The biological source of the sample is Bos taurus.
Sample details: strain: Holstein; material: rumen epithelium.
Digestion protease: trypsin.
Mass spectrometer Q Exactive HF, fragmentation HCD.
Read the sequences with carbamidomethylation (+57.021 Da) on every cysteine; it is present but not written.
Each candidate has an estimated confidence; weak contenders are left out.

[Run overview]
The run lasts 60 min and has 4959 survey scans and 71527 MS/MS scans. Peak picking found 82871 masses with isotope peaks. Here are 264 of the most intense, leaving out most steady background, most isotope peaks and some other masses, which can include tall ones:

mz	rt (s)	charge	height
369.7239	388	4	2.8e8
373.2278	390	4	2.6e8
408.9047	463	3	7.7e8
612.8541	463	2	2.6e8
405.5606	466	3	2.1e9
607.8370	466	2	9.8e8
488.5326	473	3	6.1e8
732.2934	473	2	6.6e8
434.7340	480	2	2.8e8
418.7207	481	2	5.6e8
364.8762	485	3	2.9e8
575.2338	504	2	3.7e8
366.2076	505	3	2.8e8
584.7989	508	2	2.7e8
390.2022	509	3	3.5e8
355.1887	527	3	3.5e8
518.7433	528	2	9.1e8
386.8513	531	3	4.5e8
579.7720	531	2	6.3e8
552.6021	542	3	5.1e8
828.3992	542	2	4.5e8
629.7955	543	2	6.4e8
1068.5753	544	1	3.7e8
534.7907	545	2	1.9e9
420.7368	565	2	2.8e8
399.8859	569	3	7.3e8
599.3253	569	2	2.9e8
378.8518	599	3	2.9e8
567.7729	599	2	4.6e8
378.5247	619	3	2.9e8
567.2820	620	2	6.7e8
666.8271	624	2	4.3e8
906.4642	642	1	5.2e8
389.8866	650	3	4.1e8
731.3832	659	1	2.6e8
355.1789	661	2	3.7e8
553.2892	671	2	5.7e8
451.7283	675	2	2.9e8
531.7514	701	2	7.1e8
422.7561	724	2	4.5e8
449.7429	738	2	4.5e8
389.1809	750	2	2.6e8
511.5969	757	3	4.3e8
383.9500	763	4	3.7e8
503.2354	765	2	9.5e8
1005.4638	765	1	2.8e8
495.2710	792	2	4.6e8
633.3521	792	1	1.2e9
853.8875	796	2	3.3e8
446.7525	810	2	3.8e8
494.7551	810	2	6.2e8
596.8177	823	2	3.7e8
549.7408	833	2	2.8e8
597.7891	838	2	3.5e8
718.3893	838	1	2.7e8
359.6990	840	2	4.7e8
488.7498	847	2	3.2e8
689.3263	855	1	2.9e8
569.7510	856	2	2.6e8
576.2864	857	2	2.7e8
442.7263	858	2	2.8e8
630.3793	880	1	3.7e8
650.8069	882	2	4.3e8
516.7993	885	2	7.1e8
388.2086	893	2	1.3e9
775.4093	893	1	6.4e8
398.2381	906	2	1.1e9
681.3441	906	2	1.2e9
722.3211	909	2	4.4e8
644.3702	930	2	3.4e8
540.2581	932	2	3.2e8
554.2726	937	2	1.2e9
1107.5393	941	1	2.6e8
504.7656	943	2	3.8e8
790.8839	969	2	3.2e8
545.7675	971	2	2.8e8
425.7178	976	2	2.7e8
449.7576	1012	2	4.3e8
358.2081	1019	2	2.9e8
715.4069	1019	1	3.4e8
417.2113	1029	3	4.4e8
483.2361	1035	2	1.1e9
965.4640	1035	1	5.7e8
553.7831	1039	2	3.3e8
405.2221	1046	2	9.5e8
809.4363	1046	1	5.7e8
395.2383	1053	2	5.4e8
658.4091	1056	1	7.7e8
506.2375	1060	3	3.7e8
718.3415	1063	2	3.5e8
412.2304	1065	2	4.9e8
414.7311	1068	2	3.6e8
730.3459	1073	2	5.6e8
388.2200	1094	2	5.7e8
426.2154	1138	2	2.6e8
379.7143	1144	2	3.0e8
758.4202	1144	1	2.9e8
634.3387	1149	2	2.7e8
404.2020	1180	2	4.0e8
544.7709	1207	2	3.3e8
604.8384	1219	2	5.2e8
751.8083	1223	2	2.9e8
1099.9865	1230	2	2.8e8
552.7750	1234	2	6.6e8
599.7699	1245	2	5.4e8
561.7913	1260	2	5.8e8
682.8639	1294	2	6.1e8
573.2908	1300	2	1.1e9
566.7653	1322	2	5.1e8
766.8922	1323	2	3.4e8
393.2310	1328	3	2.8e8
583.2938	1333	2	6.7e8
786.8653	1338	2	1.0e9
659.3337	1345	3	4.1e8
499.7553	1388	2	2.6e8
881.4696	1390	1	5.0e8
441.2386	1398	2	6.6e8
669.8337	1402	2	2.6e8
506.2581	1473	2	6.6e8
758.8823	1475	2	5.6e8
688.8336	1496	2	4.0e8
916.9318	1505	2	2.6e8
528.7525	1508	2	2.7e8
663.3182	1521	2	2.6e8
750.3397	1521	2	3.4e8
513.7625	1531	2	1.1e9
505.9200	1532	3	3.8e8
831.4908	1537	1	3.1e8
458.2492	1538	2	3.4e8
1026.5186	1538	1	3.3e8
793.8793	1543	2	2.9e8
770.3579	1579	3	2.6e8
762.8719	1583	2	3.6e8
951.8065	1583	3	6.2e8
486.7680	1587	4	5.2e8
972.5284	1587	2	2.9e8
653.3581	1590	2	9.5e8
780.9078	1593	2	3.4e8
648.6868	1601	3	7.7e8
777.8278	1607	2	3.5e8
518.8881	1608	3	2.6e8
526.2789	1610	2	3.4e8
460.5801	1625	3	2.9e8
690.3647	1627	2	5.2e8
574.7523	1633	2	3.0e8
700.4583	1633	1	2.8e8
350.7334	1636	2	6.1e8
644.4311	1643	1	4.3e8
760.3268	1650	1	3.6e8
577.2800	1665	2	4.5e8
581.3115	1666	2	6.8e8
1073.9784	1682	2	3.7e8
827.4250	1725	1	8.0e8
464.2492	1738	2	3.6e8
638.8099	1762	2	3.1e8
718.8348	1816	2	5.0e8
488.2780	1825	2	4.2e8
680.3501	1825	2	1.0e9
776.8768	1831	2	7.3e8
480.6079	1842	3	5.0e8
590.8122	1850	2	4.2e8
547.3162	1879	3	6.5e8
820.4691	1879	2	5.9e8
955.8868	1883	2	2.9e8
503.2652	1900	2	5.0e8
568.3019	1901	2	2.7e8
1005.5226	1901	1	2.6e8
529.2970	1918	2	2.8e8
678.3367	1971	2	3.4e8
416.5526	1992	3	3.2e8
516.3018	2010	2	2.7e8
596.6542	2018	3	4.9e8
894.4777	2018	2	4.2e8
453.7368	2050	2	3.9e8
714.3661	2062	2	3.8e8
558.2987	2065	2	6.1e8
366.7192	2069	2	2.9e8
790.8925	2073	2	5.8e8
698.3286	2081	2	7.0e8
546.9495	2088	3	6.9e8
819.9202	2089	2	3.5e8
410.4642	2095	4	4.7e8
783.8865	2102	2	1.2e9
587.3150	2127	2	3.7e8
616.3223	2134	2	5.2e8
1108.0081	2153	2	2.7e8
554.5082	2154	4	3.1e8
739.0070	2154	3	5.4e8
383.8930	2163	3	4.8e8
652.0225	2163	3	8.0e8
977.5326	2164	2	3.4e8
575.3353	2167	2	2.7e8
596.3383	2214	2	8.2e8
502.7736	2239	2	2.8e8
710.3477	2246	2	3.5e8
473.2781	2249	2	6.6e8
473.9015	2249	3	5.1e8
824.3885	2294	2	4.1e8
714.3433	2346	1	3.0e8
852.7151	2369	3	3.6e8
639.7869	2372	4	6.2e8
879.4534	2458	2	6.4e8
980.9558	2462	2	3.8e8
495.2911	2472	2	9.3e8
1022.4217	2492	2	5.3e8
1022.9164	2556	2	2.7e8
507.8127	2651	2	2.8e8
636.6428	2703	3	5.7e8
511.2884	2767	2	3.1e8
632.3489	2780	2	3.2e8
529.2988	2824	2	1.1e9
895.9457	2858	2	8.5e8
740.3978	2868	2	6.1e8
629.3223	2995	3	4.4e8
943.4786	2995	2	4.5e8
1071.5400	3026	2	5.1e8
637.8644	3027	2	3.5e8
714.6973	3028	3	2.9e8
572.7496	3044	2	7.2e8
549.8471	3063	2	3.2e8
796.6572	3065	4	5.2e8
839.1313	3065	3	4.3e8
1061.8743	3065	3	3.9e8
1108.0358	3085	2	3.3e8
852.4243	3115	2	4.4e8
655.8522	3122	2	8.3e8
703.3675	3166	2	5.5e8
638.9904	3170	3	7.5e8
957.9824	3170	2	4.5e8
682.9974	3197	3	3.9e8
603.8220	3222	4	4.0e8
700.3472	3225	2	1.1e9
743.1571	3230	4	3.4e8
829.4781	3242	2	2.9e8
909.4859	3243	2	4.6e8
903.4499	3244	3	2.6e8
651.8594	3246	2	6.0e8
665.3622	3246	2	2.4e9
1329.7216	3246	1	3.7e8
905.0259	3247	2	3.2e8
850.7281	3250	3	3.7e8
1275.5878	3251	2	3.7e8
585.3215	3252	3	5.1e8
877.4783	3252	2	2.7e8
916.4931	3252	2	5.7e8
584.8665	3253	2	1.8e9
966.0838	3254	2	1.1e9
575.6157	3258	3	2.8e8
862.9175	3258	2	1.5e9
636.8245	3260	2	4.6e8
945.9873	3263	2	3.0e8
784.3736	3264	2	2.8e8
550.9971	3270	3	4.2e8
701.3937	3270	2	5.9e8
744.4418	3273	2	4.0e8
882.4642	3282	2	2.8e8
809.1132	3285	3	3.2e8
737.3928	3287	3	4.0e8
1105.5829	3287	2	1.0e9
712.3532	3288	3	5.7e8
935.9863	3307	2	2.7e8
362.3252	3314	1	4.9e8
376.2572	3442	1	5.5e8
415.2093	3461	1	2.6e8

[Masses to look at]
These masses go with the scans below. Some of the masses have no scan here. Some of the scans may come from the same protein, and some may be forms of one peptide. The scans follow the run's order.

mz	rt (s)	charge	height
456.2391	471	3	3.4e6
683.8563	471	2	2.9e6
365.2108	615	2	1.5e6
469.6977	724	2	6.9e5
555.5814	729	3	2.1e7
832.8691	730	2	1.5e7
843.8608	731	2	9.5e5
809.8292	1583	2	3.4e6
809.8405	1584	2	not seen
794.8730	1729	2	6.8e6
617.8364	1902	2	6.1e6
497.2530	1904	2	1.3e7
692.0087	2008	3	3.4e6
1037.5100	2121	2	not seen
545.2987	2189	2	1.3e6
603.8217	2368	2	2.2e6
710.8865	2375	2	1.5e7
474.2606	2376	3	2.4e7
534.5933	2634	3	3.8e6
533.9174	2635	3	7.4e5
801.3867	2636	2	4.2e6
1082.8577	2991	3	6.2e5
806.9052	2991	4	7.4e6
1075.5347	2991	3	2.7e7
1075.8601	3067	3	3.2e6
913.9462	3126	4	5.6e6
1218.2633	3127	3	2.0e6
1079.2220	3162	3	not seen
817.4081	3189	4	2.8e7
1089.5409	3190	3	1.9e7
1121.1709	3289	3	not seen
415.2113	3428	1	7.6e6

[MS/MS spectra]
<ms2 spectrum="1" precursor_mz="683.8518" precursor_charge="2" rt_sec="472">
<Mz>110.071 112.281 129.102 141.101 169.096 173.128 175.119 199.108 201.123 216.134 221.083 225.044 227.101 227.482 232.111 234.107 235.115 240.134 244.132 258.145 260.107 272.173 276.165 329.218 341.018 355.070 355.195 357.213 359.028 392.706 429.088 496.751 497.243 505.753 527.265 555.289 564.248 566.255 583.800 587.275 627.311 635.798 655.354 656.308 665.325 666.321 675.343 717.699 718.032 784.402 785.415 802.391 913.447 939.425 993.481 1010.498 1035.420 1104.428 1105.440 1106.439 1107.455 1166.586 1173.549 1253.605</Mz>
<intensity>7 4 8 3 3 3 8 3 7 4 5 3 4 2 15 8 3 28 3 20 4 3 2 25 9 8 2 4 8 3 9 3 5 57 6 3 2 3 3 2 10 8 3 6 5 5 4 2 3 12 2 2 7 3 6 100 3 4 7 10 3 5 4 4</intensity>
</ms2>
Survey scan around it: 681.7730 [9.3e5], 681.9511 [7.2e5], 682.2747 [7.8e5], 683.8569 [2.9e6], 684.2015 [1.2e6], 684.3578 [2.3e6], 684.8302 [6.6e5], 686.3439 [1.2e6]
Best hit: ISGVPEKENHTR
Assignment confidence: 0.99
Not ruled out: nothing close
From: heme oxygenase (biliverdin-producing) (HMOX2, F1MTY9)
Fragment annotation: 110.07: immonium H; 173.13: a2; 175.12: y1; 199.11: int. PE-CO; 201.12: b2; 227.10: int. PE; 240.13: b3-H2O; 258.15: b3; 276.17: y2; 329.22: a4; 355.20: int. PEK; 357.21: b4; 392.71: y6++; 496.75: y8-H2O++; 497.24: y8-NH3++; 505.75: y8++; 527.27: y4; 555.29: y9++; 583.80: y10++; 627.31: y11++; 656.31: y5; 675.34: parent-NH3++; 784.40: y6; 913.45: y7; 993.48: y8-NH3; 1010.50: y8; 1166.59: y10; 1253.61: y11

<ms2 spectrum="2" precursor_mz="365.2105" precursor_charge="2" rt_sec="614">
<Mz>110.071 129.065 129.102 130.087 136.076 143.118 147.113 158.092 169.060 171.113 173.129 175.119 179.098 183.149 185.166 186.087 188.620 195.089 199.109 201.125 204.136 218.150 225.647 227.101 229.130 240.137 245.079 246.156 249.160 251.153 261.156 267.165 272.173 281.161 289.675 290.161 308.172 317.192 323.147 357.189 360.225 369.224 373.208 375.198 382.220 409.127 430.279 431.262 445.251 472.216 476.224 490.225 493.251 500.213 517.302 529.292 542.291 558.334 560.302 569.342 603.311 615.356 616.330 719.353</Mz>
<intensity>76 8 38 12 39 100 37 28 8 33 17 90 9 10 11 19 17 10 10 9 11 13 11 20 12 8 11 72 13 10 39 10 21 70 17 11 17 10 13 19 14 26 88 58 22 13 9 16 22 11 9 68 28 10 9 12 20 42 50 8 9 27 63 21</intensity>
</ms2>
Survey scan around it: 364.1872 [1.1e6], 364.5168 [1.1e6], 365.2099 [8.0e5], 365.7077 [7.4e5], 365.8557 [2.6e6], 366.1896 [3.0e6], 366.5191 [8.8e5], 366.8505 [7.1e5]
Compared with scan 1, this peptide measures about 637.28 Da lighter. The peaks in common include that scan's b2. Moved by the same mass: that scan's y8 to 373.21 (y3 here), y11 to 616.33 (y6 here).
Best hit: ISGVPEK
Assignment confidence: 0.85
Not ruled out: nothing close
From: heme oxygenase (biliverdin-producing) (HMOX2, F1MTY9)
Fragment annotation: 129.10: y1-H2O; 130.09: y1-NH3; 147.11: y1; 173.13: a2; 201.13: b2; 240.14: b3-H2O; 373.21: y3; 616.33: y6

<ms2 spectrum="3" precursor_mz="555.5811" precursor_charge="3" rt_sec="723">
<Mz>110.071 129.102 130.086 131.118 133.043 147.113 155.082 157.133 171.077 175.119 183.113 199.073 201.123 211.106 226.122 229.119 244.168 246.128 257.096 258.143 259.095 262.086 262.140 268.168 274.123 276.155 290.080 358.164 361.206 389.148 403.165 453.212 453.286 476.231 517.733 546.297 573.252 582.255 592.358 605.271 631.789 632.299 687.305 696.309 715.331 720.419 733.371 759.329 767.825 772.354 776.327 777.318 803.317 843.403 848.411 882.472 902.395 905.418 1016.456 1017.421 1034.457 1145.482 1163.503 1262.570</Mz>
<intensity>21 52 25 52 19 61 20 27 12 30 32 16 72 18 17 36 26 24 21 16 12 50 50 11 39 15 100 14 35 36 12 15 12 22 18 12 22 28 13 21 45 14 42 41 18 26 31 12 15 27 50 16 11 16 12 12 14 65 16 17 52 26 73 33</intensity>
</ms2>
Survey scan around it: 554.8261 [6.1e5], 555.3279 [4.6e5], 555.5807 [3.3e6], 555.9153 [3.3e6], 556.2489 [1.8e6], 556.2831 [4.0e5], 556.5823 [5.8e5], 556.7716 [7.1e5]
Best hit: LCEVEEGDKEDVDK
Assignment confidence: 0.99
Not ruled out: nothing close
From: Aldehyde dehydrogenase 1A1 (ALDH1A1, P48644)
Fragment annotation: 129.10: y1-H2O; 130.09: y1-NH3; 133.04: immonium C(cam); 147.11: y1; 201.12: int. EV-CO; 211.11: int. EV-H2O; 229.12: int. EV; 246.13: a2; 258.14: int. KE; 262.09: int. CE-CO; 262.14: y2; 274.12: b2; 290.08: int. CE; 361.21: y3; 389.15: int. CEV; 403.17: b3; 453.21: y8++; 476.23: y4; 517.73: y9++; 573.25: y10-H2O++; 582.26: y10++; 605.27: y5; 631.79: y11++; 687.31: y12-H2O++; 696.31: y12++; 733.37: y6; 767.83: y13-NH3++; 776.33: y13++; 848.41: y7; 905.42: y8; 1016.46: y9-H2O; 1017.42: y9-NH3; 1034.46: y9; 1145.48: y10-H2O; 1163.50: y10; 1262.57: y11

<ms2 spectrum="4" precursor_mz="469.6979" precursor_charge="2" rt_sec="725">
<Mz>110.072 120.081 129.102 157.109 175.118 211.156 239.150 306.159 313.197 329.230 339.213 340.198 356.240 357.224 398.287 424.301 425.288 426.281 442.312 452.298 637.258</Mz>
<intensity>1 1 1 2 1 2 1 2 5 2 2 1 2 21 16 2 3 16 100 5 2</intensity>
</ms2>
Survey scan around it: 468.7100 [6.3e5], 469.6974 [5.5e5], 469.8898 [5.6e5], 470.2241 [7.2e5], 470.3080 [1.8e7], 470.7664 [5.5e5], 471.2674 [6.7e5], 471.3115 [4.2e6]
Best hit: SDVTDDMR
Assignment confidence: 0.75
Not ruled out: nothing close
From: Aldehyde dehydrogenase 1A1 (ALDH1A1, P48644), if the peptide is right
Fragment annotation: 157.11: y1-H2O; 175.12: y1; 306.16: y2; 637.26: y5

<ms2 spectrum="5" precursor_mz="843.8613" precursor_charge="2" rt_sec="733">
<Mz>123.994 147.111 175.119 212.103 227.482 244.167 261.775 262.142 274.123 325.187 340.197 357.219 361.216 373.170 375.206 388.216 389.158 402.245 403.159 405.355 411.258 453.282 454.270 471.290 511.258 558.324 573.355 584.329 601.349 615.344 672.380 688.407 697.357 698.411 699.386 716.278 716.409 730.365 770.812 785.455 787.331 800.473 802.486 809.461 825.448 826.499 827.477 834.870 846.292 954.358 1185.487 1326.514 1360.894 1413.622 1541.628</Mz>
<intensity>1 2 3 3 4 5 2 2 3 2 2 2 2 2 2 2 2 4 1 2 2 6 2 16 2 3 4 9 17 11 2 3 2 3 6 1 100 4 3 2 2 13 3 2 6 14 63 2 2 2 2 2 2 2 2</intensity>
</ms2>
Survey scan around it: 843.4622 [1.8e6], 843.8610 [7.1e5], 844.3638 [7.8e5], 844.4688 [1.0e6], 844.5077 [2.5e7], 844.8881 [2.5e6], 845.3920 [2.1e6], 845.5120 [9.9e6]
Best hit: LCEVEEGDKEDVDK with a sodium ion in place of a proton (+21.982 Da) (unlocalised)
Assignment confidence: 0.40
Not ruled out: nothing close
From: Aldehyde dehydrogenase 1A1 (ALDH1A1, P48644), if the peptide is right
Fragment annotation: 147.11: y1; 262.14: y2; 274.12: b2; 403.16: b3; 770.81: b13++; 787.33: y13++; 834.87: parent-H2O++; 954.36: b8; 1185.49: y10; 1326.51: b11; 1413.62: y12

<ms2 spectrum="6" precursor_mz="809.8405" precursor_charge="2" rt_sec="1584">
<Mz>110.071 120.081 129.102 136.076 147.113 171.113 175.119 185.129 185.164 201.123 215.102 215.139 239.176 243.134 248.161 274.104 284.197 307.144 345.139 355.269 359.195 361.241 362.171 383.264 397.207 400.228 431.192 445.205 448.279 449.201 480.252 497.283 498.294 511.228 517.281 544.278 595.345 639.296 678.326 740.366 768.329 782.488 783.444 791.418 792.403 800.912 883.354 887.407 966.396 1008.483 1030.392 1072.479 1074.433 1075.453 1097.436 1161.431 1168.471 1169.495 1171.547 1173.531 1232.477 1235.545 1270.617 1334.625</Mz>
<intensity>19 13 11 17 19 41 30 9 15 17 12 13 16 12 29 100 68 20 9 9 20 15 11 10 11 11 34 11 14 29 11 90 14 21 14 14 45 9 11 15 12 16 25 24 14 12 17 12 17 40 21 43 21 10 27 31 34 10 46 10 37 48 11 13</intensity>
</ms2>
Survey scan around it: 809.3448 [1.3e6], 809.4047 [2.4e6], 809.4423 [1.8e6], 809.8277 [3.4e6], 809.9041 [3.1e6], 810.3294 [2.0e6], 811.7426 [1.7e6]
Best hit: TGDIAMM(ox)DEQGFCK
Assignment confidence: 0.90
Not ruled out: nothing close
From: Medium-chain acyl-CoA ligase ACSF2, mitochondrial (ACSF2, Q17QJ1)
Fragment annotation: 120.08: immonium F; 129.10: y1-H2O; 147.11: y1; 274.10: b3; 307.14: y2; 431.19: int. DIAM; 511.23: y4; 639.30: y5; 768.33: y6; 883.35: y7; 966.40: y8-CH4SO; 1030.39: y8; 1097.44: y9-CH4SO; 1161.43: y9; 1168.47: y10-CH4SO; 1232.48: y10
Another precursor seems to contribute: VALVYGQM(ox)NEPPGAR (2+, m/z 809.41): 171.11: b2; 175.12: y1; 284.20: b3; 383.26: b4; 400.23: y4; 497.28: y5; 740.37: y7; 887.41: y8; 1072.48: y10; 1235.55: y11

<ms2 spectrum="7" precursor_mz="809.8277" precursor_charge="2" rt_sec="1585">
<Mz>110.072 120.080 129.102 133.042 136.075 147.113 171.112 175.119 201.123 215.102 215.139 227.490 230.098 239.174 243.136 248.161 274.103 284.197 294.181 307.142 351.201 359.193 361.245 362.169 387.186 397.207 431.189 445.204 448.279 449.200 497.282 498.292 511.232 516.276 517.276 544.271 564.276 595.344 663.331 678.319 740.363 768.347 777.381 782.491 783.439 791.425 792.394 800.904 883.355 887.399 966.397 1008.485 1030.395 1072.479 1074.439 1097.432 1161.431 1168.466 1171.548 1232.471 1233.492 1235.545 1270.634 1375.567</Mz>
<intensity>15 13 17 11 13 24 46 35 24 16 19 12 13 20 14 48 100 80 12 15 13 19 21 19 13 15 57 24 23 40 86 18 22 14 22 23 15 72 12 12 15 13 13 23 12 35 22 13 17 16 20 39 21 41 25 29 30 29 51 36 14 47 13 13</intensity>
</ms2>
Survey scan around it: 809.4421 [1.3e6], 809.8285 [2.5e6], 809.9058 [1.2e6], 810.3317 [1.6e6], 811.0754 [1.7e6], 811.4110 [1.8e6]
The same precursor as scan 6 and at about the same time. Shared peaks include scan 6's b3, y1, y2, y4, y7, y8, y9 and y10.
Best hit: TGDIAMM(ox)DEQGFCK
Assignment confidence: 0.98
Not ruled out: nothing close
From: Medium-chain acyl-CoA ligase ACSF2, mitochondrial (ACSF2, Q17QJ1)
Fragment annotation: 120.08: immonium F; 129.10: y1-H2O; 133.04: immonium C(cam); 147.11: y1; 274.10: b3; 307.14: y2; 359.19: a4; 387.19: b4; 511.23: y4; 883.36: y7; 966.40: y8-CH4SO; 1030.40: y8; 1097.43: y9-CH4SO; 1161.43: y9; 1168.47: y10-CH4SO; 1232.47: y10
Another precursor seems to contribute: VALVYGQM(ox)NEPPGAR (2+, m/z 809.41): 171.11: b2; 175.12: y1; 284.20: b3; 497.28: y5; 740.36: y7; 887.40: y8; 1072.48: y10; 1235.55: y11

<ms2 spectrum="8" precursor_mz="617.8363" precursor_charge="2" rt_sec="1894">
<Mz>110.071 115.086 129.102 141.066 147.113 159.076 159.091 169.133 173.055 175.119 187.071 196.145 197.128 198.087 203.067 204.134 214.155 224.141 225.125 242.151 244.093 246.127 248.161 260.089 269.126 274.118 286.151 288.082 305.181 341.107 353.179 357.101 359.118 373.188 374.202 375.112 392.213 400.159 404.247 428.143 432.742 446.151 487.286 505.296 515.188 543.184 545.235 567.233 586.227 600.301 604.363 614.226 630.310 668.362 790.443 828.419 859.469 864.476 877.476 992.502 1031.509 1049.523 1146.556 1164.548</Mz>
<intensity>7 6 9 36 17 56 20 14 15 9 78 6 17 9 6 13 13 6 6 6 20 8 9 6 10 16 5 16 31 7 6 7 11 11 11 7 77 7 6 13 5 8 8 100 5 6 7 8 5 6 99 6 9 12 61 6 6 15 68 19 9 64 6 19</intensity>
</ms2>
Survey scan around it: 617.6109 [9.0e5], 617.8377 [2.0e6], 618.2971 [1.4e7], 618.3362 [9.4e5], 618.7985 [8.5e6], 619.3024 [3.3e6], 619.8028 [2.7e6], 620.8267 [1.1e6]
Best hit: QLEPVYTSLGK
Assignment confidence: 0.99
Not ruled out: nothing close
From: Protein disulfide-isomerase A4 (PDIA4, Q29RV1)
Fragment annotation: 129.10: y1-H2O; 147.11: y1; 204.13: y2; 214.16: a2; 224.14: b2-H2O; 225.13: b2-NH3; 242.15: b2; 353.18: b3-H2O; 404.25: y4; 432.74: y8++; 487.29: y5-H2O; 505.30: y5; 668.36: y6; 864.48: y8
Another precursor seems to contribute: ADGDSWVLSGTK (2+, m/z 618.30): 187.07: b2; 244.09: b3; 248.16: y2; 305.18: y3; 359.12: b4; 392.21: y4; 446.15: b5; 604.36: y6; 790.44: y7; 877.48: y8; 992.50: y9; 1049.52: y10; 1164.55: y11

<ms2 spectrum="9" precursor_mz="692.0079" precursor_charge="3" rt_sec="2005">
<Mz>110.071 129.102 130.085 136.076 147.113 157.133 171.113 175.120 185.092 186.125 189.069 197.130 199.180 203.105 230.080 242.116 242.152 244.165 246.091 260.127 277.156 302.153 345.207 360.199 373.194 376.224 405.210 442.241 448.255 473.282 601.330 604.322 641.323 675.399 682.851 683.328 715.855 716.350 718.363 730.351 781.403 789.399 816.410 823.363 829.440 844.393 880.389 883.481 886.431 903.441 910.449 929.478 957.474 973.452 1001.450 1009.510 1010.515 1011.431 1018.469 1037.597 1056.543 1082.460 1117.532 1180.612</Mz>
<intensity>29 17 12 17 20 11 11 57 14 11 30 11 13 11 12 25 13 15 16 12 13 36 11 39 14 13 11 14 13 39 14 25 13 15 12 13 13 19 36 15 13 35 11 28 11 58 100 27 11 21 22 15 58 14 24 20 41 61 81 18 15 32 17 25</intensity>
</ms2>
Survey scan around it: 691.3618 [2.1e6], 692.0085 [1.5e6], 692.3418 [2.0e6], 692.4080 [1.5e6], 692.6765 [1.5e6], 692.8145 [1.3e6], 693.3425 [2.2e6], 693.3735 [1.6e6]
Best hit: GATLSHYNIVN(deam)NANMIGQR
Assignment confidence: 0.90
Not ruled out: GATLSHYNIVNN(deam)ANMIGQR, probability 0.10
The site of the modification is ambiguous.
From: Medium-chain acyl-CoA ligase ACSF2, mitochondrial (ACSF2, Q17QJ1)
Fragment annotation (best match): 110.07: immonium H; 136.08: immonium Y; 175.12: y1; 302.15: int. MIG; 360.20: y3; 473.28: y4; 604.32: y5; 718.36: y6; 730.35: b7; 789.40: y7; 844.39: b8; 886.43: b17++; 903.44: y8; 929.48: a9; 957.47: b9; 1001.45: y9-NH3; 1018.47: y9; 1056.54: b10; 1117.53: y10

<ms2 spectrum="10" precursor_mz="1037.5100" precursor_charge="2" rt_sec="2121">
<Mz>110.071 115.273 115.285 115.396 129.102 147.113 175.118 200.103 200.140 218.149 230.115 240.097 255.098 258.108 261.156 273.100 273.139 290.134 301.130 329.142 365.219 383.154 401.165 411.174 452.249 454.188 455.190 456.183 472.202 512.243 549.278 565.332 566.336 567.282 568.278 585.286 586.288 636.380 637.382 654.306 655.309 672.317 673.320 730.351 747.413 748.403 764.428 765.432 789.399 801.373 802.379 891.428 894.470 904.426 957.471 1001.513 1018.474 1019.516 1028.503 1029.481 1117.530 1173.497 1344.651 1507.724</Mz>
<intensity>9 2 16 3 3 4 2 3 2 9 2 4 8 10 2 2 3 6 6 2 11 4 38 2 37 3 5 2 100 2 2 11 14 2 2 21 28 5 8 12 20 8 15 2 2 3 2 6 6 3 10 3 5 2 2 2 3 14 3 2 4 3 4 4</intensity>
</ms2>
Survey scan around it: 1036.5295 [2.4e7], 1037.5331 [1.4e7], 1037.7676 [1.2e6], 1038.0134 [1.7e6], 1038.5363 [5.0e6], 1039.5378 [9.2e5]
The same neutral mass as scan 9, at another charge, but 2 min later. A modification may sit on another residue here, which would move the fragments between the two sites. The peaks in common include that scan's b7, b9, y1, y7, y9 and y10.
Best hit: GATLSHYNIVNN(deam)ANMIGQR
Assignment confidence: 0.80
Not ruled out: nothing close
From: Medium-chain acyl-CoA ligase ACSF2, mitochondrial (ACSF2, Q17QJ1), if the peptide is right
Fragment annotation: 110.07: immonium H; 175.12: y1; 230.12: b3; 549.28: b6-H2O; 567.28: b6; 730.35: b7; 789.40: y7; 801.37: b15++; 904.43: y8; 957.47: b9; 1018.47: y9; 1028.50: parent-H2O++; 1117.53: y10; 1344.65: y12; 1507.72: y13

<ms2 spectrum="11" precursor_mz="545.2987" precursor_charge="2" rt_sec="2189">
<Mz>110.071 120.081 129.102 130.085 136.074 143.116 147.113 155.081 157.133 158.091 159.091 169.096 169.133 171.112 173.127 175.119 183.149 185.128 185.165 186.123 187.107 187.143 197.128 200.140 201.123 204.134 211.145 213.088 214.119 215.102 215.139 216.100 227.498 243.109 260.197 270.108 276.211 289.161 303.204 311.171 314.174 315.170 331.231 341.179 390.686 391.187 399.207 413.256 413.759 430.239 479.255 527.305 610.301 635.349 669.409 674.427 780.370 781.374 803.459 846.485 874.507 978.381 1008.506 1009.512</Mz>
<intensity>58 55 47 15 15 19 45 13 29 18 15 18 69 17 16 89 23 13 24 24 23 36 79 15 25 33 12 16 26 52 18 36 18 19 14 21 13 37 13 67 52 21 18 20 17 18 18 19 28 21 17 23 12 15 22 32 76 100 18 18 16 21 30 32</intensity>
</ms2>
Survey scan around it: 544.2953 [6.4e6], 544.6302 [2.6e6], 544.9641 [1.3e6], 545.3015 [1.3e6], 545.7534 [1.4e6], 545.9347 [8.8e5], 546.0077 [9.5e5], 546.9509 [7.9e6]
Best hit: TNAEMVLALK
Assignment confidence: 0.90
Not ruled out: nothing close
From: Beta-1,3-galactosyl-O-glycosyl-glycoprotein beta-1,6-N-acetylglucosaminyltransferase 3 (GCNT3, Q7YQE1)
Fragment annotation: 129.10: y1-H2O; 130.09: y1-NH3; 147.11: y1; 216.10: b2; 260.20: y2; 270.11: b3-NH3; 331.23: y3; 674.43: y6; 874.51: y8

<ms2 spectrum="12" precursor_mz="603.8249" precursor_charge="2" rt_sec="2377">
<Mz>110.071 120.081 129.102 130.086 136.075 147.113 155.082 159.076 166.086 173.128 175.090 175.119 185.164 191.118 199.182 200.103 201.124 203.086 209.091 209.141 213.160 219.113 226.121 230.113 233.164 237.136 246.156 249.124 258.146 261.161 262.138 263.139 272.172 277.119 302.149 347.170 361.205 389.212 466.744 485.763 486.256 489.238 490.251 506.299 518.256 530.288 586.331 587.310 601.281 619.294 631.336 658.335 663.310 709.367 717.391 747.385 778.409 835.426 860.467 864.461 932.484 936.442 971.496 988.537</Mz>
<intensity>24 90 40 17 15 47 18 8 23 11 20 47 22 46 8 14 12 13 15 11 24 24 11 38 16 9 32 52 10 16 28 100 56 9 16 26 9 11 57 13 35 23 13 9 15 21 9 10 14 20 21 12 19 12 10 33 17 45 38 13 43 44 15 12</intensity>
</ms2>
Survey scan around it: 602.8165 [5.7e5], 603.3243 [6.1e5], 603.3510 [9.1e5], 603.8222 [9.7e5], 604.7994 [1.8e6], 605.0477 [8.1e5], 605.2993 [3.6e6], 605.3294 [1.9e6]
Best hit: FAQLKEEVDK
Assignment confidence: 0.99
Not ruled out: nothing close
From: Medium-chain acyl-CoA ligase ACSF2, mitochondrial (ACSF2, Q17QJ1)
Fragment annotation: 120.08: immonium F; 129.10: y1-H2O; 130.09: y1-NH3; 147.11: y1; 191.12: a2; 219.11: b2; 262.14: y2; 347.17: b3; 361.21: y3; 485.76: y8-H2O++; 486.26: y8-NH3++; 490.25: y4; 530.29: y9++; 601.28: y5-H2O; 619.29: y5; 717.39: b6; 747.39: y6; 860.47: y7; 971.50: y8-NH3; 988.54: y8

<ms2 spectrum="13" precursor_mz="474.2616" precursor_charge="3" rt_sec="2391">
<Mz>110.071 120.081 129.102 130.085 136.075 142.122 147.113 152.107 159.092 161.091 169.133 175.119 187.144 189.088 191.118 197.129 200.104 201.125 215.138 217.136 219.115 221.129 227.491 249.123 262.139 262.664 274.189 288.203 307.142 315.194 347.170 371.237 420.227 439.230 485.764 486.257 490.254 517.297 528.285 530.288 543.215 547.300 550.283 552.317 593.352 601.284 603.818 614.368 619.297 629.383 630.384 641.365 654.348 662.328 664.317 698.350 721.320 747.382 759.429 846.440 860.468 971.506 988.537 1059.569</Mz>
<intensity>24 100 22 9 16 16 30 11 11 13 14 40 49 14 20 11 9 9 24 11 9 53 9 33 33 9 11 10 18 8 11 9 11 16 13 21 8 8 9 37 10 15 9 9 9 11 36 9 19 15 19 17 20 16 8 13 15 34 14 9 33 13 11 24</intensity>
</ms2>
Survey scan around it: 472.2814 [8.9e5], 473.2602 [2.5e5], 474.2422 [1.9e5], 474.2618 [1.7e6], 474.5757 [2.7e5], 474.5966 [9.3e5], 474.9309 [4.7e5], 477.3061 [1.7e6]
Relative to scan 12, this peptide measures about 214.13 Da heavier. Recurring here: that scan's y1, y2, y4, y5, y6, y7, y8 and y9++.
Best hit: LTFAQLKEEVDK
Assignment confidence: 0.99
Not ruled out: nothing close
From: Medium-chain acyl-CoA ligase ACSF2, mitochondrial (ACSF2, Q17QJ1)
Fragment annotation: 120.08: immonium F; 129.10: y1-H2O; 130.09: y1-NH3; 147.11: y1; 187.14: a2; 191.12: int. FA-CO; 197.13: b2-H2O; 200.10: int. AQ; 215.14: b2; 219.12: int. FA; 221.13: int. TF-CO; 249.12: int. TF; 262.14: y2; 347.17: int. FAQ; 485.76: y8-H2O++; 486.26: y8-NH3++; 490.25: y4; 530.29: y9++; 601.28: y5-H2O; 603.82: y10++; 619.30: y5; 654.35: y11++; 747.38: y6; 860.47: y7; 971.51: y8-NH3; 988.54: y8; 1059.57: y9

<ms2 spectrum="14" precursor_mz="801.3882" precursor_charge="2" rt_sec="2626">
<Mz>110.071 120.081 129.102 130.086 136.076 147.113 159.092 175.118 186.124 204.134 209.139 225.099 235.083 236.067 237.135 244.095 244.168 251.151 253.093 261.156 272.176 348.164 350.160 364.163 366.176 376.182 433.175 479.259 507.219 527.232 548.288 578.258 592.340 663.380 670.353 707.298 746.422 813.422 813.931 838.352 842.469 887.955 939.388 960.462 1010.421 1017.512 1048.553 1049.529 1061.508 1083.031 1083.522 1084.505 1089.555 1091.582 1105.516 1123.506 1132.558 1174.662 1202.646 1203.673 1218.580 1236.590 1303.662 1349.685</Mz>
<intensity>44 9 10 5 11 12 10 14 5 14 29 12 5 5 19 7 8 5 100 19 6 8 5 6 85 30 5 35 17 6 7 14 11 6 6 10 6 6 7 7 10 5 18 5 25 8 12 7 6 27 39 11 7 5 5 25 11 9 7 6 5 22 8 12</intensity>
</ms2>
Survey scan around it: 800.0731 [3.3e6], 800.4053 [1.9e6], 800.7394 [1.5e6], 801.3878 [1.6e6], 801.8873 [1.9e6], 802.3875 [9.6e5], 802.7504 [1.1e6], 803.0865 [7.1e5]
Best hit: DHLLLATMEAMN(deam)GGK
Assignment confidence: 0.99
Not ruled out: nothing close
From: Aldehyde dehydrogenase 1A1 (ALDH1A1, P48644)
Fragment annotation: 110.07: immonium H; 129.10: y1-H2O; 130.09: y1-NH3; 147.11: y1; 186.12: y2-H2O; 204.13: y2; 225.10: a2; 235.08: b2-H2O; 251.15: int. HL; 253.09: b2; 261.16: y3; 348.16: b3-H2O; 366.18: b3; 376.18: y4; 433.18: int. ATME; 479.26: b4; 507.22: y5; 548.29: b10++; 578.26: y6; 592.34: b5; 663.38: b6; 707.30: y7; 746.42: b7-H2O; 838.35: y8; 939.39: y9; 1010.42: y10; 1105.52: y11-H2O; 1123.51: y11; 1218.58: y12-H2O; 1236.59: y12; 1349.69: y13

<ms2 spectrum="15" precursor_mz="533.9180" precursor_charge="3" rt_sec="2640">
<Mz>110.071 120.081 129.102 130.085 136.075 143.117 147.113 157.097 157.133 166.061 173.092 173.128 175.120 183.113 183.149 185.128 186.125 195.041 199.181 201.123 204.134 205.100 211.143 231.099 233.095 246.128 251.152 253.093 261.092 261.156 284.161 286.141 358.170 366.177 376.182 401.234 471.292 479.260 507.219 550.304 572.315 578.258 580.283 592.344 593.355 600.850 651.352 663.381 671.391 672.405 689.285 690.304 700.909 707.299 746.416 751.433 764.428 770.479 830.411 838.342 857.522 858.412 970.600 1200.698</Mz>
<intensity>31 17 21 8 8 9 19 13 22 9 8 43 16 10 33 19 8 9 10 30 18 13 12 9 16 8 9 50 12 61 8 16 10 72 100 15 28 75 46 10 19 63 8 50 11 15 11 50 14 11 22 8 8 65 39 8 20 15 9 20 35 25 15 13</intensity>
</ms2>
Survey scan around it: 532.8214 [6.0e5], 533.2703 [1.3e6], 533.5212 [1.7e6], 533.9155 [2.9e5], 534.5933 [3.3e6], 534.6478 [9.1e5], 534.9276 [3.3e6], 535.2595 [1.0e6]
Relative to scan 14, this peptide measures about 2.03 Da lighter. Recurring here: that scan's b2, b3, b4, b5, b6, y1, y2 and y3.
Best hit: DHLLLATM(ox)EAMN(-nh3)GGK
Assignment confidence: 0.70
Not ruled out: nothing close
From: Aldehyde dehydrogenase 1A1 (ALDH1A1, P48644), if the peptide is right
Fragment annotation: 110.07: immonium H; 129.10: y1-H2O; 130.09: y1-NH3; 147.11: y1; 186.13: y2-H2O; 204.13: y2; 253.09: b2; 261.16: y3; 358.17: y4; 366.18: b3; 479.26: b4; 592.34: b5; 663.38: b6; 689.29: y7; 690.30: b13-NH3++; 746.42: b7-H2O; 764.43: b7

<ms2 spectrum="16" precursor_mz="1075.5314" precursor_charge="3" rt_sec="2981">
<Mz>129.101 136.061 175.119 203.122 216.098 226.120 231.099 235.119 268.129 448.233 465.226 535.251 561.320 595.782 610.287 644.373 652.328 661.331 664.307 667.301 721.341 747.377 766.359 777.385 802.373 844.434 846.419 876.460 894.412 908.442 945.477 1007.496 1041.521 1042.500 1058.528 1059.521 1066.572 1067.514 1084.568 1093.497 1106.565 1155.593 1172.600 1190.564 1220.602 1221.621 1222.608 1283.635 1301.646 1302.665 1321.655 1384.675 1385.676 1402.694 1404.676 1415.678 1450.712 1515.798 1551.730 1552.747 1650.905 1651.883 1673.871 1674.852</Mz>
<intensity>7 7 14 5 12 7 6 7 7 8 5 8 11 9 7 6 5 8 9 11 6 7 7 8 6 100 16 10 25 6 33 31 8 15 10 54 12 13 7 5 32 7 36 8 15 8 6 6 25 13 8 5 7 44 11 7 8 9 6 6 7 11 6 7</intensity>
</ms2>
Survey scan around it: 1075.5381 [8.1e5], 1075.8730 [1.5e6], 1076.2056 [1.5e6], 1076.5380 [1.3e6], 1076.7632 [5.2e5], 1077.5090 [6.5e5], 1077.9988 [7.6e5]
Best hit: VMPHTEAQIVNTETGTLTELNTPGELCIR
Assignment confidence: 0.99
Not ruled out: nothing close
From: Medium-chain acyl-CoA ligase ACSF2, mitochondrial (ACSF2, Q17QJ1)
Fragment annotation: 175.12: y1; 203.12: a2; 216.10: int. NT; 231.10: int. TE; 235.12: int. PH; 448.23: y3; 465.23: b4; 561.32: y4; 652.33: b12-H2O++; 661.33: b12++; 664.31: int. PHTEAQ; 747.38: y6; 766.36: b7; 844.43: y7; 894.41: b8; 945.48: y8; 1007.50: b9; 1041.52: y9-H2O; 1042.50: y9-NH3; 1059.52: y9; 1106.57: b10; 1155.59: y10-NH3; 1172.60: y10; 1220.60: b11; 1221.62: y22-NH3++; 1283.64: y11-H2O; 1301.65: y11; 1321.66: b12; 1384.68: y12-H2O; 1385.68: y12-NH3; 1402.69: y12; 1450.71: b13; 1551.73: b14

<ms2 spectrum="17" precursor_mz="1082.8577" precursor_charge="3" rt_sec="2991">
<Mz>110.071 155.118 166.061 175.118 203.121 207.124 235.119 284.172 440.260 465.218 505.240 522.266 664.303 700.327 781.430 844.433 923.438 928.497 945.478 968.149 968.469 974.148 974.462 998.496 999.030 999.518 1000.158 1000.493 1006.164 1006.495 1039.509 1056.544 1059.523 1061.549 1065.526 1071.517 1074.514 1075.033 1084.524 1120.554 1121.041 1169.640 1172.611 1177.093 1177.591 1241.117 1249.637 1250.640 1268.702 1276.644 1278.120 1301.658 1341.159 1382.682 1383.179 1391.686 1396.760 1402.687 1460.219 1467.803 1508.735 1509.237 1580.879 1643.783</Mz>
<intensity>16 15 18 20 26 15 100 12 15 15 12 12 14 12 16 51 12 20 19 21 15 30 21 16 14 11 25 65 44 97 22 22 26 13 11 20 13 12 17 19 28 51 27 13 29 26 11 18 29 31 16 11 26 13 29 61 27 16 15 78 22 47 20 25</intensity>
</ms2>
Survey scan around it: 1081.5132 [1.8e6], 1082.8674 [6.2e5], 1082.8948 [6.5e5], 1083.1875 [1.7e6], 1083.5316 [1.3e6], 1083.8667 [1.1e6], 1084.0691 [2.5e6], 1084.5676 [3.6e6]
Compared with scan 16, this peptide measures about 21.98 Da heavier. Recurring here: scan 16's y1, y7, y8, y9, y10, y11 and y12.
Best hit: VMPHTEAQIVNTETGTLTELNTPGELCIR with a sodium ion in place of a proton (+21.982 Da) (unlocalised)
Assignment confidence: 0.90
Not ruled out: nothing close
From: Medium-chain acyl-CoA ligase ACSF2, mitochondrial (ACSF2, Q17QJ1)
Fragment annotation: 110.07: immonium H; 175.12: y1; 203.12: a2; 664.30: int. PHTEAQ; 844.43: y7; 945.48: y8; 1006.16: y27+++; 1006.50: y27+++ isotope; 1059.52: y9; 1120.55: y20++; 1172.61: y10; 1177.09: y21++; 1177.59: y21++ isotope; 1241.12: y22++; 1276.64: y23++; 1301.66: y11; 1341.16: y24++; 1382.68: y25-H2O++; 1383.18: y25-NH3++; 1391.69: y25++; 1402.69: y12; 1460.22: y26++; 1508.74: y27++; 1509.24: y27++ isotope

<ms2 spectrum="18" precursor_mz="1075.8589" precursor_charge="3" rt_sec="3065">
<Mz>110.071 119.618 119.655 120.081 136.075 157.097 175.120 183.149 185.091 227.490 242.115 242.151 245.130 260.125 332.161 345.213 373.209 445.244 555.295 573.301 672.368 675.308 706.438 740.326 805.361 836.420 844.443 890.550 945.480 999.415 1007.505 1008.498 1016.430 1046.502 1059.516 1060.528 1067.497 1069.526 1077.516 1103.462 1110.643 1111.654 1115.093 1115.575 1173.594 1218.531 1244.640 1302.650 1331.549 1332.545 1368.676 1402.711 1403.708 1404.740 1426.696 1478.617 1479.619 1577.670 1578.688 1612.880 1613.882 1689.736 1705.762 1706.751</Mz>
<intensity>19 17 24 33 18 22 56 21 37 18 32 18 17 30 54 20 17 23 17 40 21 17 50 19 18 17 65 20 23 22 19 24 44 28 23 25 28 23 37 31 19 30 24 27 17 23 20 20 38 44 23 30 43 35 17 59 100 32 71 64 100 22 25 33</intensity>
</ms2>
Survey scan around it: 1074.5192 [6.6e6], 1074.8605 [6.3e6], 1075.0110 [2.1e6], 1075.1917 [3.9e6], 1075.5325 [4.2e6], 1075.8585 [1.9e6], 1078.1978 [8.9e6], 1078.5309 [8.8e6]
Relative to scan 16, the neutral mass is about 0.98 Da heavier. Recurring here: scan 16's b9, y1, y7 and y8. Moved by the same mass: that scan's y9 to 1060.53, y10 to 1173.59, y11 to 1302.65, y12 to 1403.71.
Best hit: VMPHTEAQIVNTETGTLTELN(deam)TPGELCIR
Assignment confidence: 0.90
Not ruled out: nothing close
From: Medium-chain acyl-CoA ligase ACSF2, mitochondrial (ACSF2, Q17QJ1)
Fragment annotation: 110.07: immonium H; 175.12: y1; 672.37: y5-H2O; 844.44: y7; 945.48: y8; 1007.51: b9; 1060.53: y9; 1173.59: y10; 1302.65: y11; 1403.71: y12

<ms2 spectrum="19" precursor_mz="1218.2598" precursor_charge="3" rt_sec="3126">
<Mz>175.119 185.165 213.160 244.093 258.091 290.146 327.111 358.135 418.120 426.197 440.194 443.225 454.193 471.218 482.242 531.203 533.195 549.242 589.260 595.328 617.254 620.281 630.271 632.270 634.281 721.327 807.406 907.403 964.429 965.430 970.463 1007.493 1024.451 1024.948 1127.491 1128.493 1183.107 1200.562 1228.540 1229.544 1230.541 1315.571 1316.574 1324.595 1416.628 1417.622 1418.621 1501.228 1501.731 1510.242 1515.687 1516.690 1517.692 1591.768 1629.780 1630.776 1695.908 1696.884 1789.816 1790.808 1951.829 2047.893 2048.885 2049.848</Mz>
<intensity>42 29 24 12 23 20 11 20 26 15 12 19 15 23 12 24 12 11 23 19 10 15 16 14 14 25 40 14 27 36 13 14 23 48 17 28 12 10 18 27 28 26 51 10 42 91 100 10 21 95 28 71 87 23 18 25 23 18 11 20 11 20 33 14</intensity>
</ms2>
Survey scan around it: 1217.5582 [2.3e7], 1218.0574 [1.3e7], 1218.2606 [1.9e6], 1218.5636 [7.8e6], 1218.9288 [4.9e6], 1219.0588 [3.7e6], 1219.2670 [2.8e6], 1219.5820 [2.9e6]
Best hit: GGENIYPAELEDFFHTHPQVQEVQVVGVKDDR
Assignment confidence: 0.90
Not ruled out: nothing close
From: Medium-chain acyl-CoA ligase ACSF2, mitochondrial (ACSF2, Q17QJ1)
Fragment annotation: 175.12: y1; 244.09: b3; 290.15: y2; 358.14: b4; 443.23: a5; 454.19: b5-NH3; 471.22: b5; 617.25: b6-NH3; 634.28: b6; 1183.11: y20++; 1417.62: b13-H2O; 1418.62: b13-NH3; 1501.23: y26-H2O++; 1501.73: y26-NH3++; 1510.24: y26++; 1591.77: y27++; 1695.91: y15

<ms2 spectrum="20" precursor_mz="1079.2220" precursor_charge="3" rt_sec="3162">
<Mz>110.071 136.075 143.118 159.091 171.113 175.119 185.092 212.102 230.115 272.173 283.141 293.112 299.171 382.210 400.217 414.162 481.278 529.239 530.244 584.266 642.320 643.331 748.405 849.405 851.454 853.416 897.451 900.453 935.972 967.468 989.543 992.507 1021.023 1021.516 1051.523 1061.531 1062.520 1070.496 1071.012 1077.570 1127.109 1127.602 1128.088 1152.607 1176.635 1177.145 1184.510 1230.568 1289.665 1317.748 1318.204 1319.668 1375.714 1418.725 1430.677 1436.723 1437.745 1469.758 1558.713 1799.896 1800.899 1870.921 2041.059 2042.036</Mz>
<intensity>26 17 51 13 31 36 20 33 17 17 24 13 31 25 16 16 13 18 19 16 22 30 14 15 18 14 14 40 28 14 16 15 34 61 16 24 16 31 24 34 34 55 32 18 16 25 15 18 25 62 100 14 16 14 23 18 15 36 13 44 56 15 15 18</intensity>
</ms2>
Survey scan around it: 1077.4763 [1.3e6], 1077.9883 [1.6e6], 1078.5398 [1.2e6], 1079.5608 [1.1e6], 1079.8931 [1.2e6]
Best hit: GIQTSDPNAVVIGLAPEHFHYQILNQAFR
Assignment confidence: 0.99
Not ruled out: nothing close
From: Haloacid dehalogenase-like hydrolase domain-containing protein 2 (HDHD2, Q3ZCH9)
Fragment annotation: 110.07: immonium H; 136.08: immonium Y; 143.12: a2; 171.11: b2; 175.12: y1; 283.14: int. PNA; 299.17: b3; 382.21: b4-H2O; 400.22: b4; 414.16: int. SDPN; 481.28: int. PNAVV; 584.27: b6-H2O; 748.41: y6; 900.45: b18++; 935.97: y15++; 989.54: y8; 992.51: y16++; 1021.02: y17++; 1021.52: y17++ isotope; 1077.57: y18++; 1127.11: y19++; 1127.60: y19++ isotope; 1152.61: y9; 1176.64: y20++; 1177.15: y20++ isotope; 1289.67: y10; 1418.73: y25++; 1436.72: y11; 1799.90: b18; 1800.90: b18 isotope; 1870.92: y15; 2041.06: y17

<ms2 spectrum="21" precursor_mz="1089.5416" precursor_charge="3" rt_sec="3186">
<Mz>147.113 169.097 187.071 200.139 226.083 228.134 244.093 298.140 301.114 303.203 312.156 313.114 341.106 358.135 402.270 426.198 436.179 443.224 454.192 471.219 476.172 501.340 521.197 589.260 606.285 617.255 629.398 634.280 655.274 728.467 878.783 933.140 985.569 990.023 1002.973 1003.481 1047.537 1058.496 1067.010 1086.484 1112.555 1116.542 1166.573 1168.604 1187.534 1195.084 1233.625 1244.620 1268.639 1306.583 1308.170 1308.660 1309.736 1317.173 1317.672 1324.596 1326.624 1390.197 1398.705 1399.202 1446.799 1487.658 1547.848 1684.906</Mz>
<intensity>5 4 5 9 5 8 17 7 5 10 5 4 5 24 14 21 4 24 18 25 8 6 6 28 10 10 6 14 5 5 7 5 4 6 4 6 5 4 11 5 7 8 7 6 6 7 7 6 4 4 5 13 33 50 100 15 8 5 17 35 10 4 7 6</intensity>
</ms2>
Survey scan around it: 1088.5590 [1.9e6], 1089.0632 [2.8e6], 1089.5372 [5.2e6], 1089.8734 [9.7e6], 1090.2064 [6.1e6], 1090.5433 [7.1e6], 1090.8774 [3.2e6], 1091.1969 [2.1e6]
Relative to scan 19, the neutral mass is about 386.15 Da lighter. Recurring here: that scan's b3, b4, b5 and b6. Moved by the same mass, divided by the ion's charge: that scan's y15 to 1309.74 (y12 here), y20++ to 990.02 (y17++ here), y26++ to 1317.17 (y23++ here), y27++ to 1398.71 (y24++ here).
Best hit: GGENIYPAELEDFFHTHPQVQEVQVVGVK
Assignment confidence: 0.99
Not ruled out: nothing close
From: Medium-chain acyl-CoA ligase ACSF2, mitochondrial (ACSF2, Q17QJ1)
Fragment annotation: 147.11: y1; 169.10: int. PA; 187.07: int. GE; 200.14: int. NI-CO; 226.08: b3-H2O; 228.13: int. NI; 244.09: b3; 298.14: int. PAE; 301.11: int. GEN; 303.20: y3; 341.11: b4-NH3; 358.14: b4; 402.27: y4; 443.22: a5; 454.19: b5-NH3; 471.22: b5; 501.34: y5; 606.29: a6; 617.26: b6-NH3; 629.40: y6; 634.28: b6; 728.47: y7; 985.57: y9; 990.02: y17++; 1047.54: y18++; 1168.60: y20++; 1268.64: y22++; 1308.17: y23-H2O++; 1308.66: y23-NH3++; 1309.74: y12; 1317.17: y23++; 1317.67: y23++ isotope; 1390.20: y24-NH3++; 1398.71: y24++; 1399.20: y24++ isotope; 1446.80: y13; 1547.85: y14; 1684.91: y15

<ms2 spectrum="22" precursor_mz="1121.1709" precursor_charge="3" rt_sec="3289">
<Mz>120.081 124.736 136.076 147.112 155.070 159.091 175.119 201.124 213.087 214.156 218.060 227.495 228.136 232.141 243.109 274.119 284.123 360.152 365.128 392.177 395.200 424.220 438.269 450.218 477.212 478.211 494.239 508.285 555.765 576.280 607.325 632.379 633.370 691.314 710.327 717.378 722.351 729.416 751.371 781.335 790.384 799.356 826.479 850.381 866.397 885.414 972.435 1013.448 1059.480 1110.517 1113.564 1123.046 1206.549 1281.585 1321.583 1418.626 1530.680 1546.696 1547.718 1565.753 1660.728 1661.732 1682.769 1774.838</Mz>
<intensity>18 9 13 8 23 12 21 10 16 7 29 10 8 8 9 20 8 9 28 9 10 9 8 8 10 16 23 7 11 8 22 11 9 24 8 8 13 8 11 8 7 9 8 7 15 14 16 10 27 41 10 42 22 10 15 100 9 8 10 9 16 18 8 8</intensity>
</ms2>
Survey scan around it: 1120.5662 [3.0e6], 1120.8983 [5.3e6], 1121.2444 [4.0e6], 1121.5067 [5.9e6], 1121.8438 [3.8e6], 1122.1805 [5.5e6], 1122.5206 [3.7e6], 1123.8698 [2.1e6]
Best hit: GCFLYGTPTMFVDVLNQPDFSSYDISTMR
Assignment confidence: 0.99
Not ruled out: nothing close
From: Medium-chain acyl-CoA ligase ACSF2, mitochondrial (ACSF2, Q17QJ1)
Fragment annotation: 120.08: immonium F; 136.08: immonium Y; 175.12: y1; 201.12: int. IS; 213.09: int. PD; 218.06: b2; 228.14: int. LN; 243.11: int. NQ; 365.13: b3; 424.22: int. FLY; 450.22: a4; 477.21: y4-NH3; 478.21: b4; 494.24: y4; 607.33: y5; 691.31: int. PTMFVD; 722.35: y6; 781.34: b7-H2O; 885.41: y7; 1059.48: y9; 1206.55: y10; 1321.58: y11; 1418.63: y12; 1546.70: y13; 1660.73: y14; 1661.73: y14 isotope

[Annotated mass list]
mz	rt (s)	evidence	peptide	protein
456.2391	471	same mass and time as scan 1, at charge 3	ISGVPEKENHTR	HMOX2
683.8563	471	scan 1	ISGVPEKENHTR	HMOX2
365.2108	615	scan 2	ISGVPEK	HMOX2
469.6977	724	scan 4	SDVTDDMR (uncertain)	ALDH1A1, if the peptide is right
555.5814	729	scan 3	LCEVEEGDKEDVDK	ALDH1A1
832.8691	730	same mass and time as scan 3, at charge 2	LCEVEEGDKEDVDK	ALDH1A1
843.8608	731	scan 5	LCEVEEGDKEDVDK with a sodium ion in place of a proton (+21.982 Da) (unlocalised) (only a guess)	ALDH1A1, if the peptide is right
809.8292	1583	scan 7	TGDIAMM(ox)DEQGFCK	ACSF2
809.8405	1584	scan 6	TGDIAMM(ox)DEQGFCK	ACSF2
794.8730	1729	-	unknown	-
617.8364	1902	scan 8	QLEPVYTSLGK	PDIA4
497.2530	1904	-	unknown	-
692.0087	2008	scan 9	GATLSHYNIVN(deam)NANMIGQR (site uncertain)	ACSF2
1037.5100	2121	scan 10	GATLSHYNIVNN(deam)ANMIGQR (uncertain)	ACSF2, if the peptide is right
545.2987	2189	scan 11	TNAEMVLALK	GCNT3
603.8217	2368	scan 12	FAQLKEEVDK	ACSF2
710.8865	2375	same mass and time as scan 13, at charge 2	LTFAQLKEEVDK	ACSF2
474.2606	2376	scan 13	LTFAQLKEEVDK	ACSF2
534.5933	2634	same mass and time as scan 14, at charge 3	DHLLLATMEAMN(deam)GGK	ALDH1A1
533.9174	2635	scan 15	DHLLLATM(ox)EAMN(-nh3)GGK (uncertain)	ALDH1A1, if the peptide is right
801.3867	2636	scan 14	DHLLLATMEAMN(deam)GGK	ALDH1A1
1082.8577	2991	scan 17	VMPHTEAQIVNTETGTLTELNTPGELCIR with a sodium ion in place of a proton (+21.982 Da) (unlocalised)	ACSF2
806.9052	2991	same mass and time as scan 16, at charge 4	VMPHTEAQIVNTETGTLTELNTPGELCIR	ACSF2
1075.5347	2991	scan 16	VMPHTEAQIVNTETGTLTELNTPGELCIR	ACSF2
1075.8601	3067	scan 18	VMPHTEAQIVNTETGTLTELN(deam)TPGELCIR	ACSF2
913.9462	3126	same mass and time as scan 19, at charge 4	GGENIYPAELEDFFHTHPQVQEVQVVGVKDDR	ACSF2
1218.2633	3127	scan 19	GGENIYPAELEDFFHTHPQVQEVQVVGVKDDR	ACSF2
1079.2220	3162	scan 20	GIQTSDPNAVVIGLAPEHFHYQILNQAFR	HDHD2
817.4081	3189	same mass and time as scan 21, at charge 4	GGENIYPAELEDFFHTHPQVQEVQVVGVK	ACSF2
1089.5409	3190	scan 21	GGENIYPAELEDFFHTHPQVQEVQVVGVK	ACSF2
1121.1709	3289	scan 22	GCFLYGTPTMFVDVLNQPDFSSYDISTMR	ACSF2
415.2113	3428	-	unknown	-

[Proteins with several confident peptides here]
- Scans 1 and 2: 2 peptides of heme oxygenase (biliverdin-producing) (HMOX2, F1MTY9). These scans cover residues 38-49 of its 354 residues.
- Scans 3 and 14: 2 peptides of Aldehyde dehydrogenase 1A1 (ALDH1A1, P48644). These scans cover residues 49-62 and 99-113 of its 501 residues. Scans 4, 5 and 15 may belong here too.
- Scans 6, 7, 9, 12, 13, 16, 17, 18, 19, 21 and 22: 8 peptides of Medium-chain acyl-CoA ligase ACSF2, mitochondrial (ACSF2, Q17QJ1). These scans cover residues 100-111, 272-290, 350-378, 436-464, 491-504 and 516-547 of its 615 residues. Scan 10 may belong here too.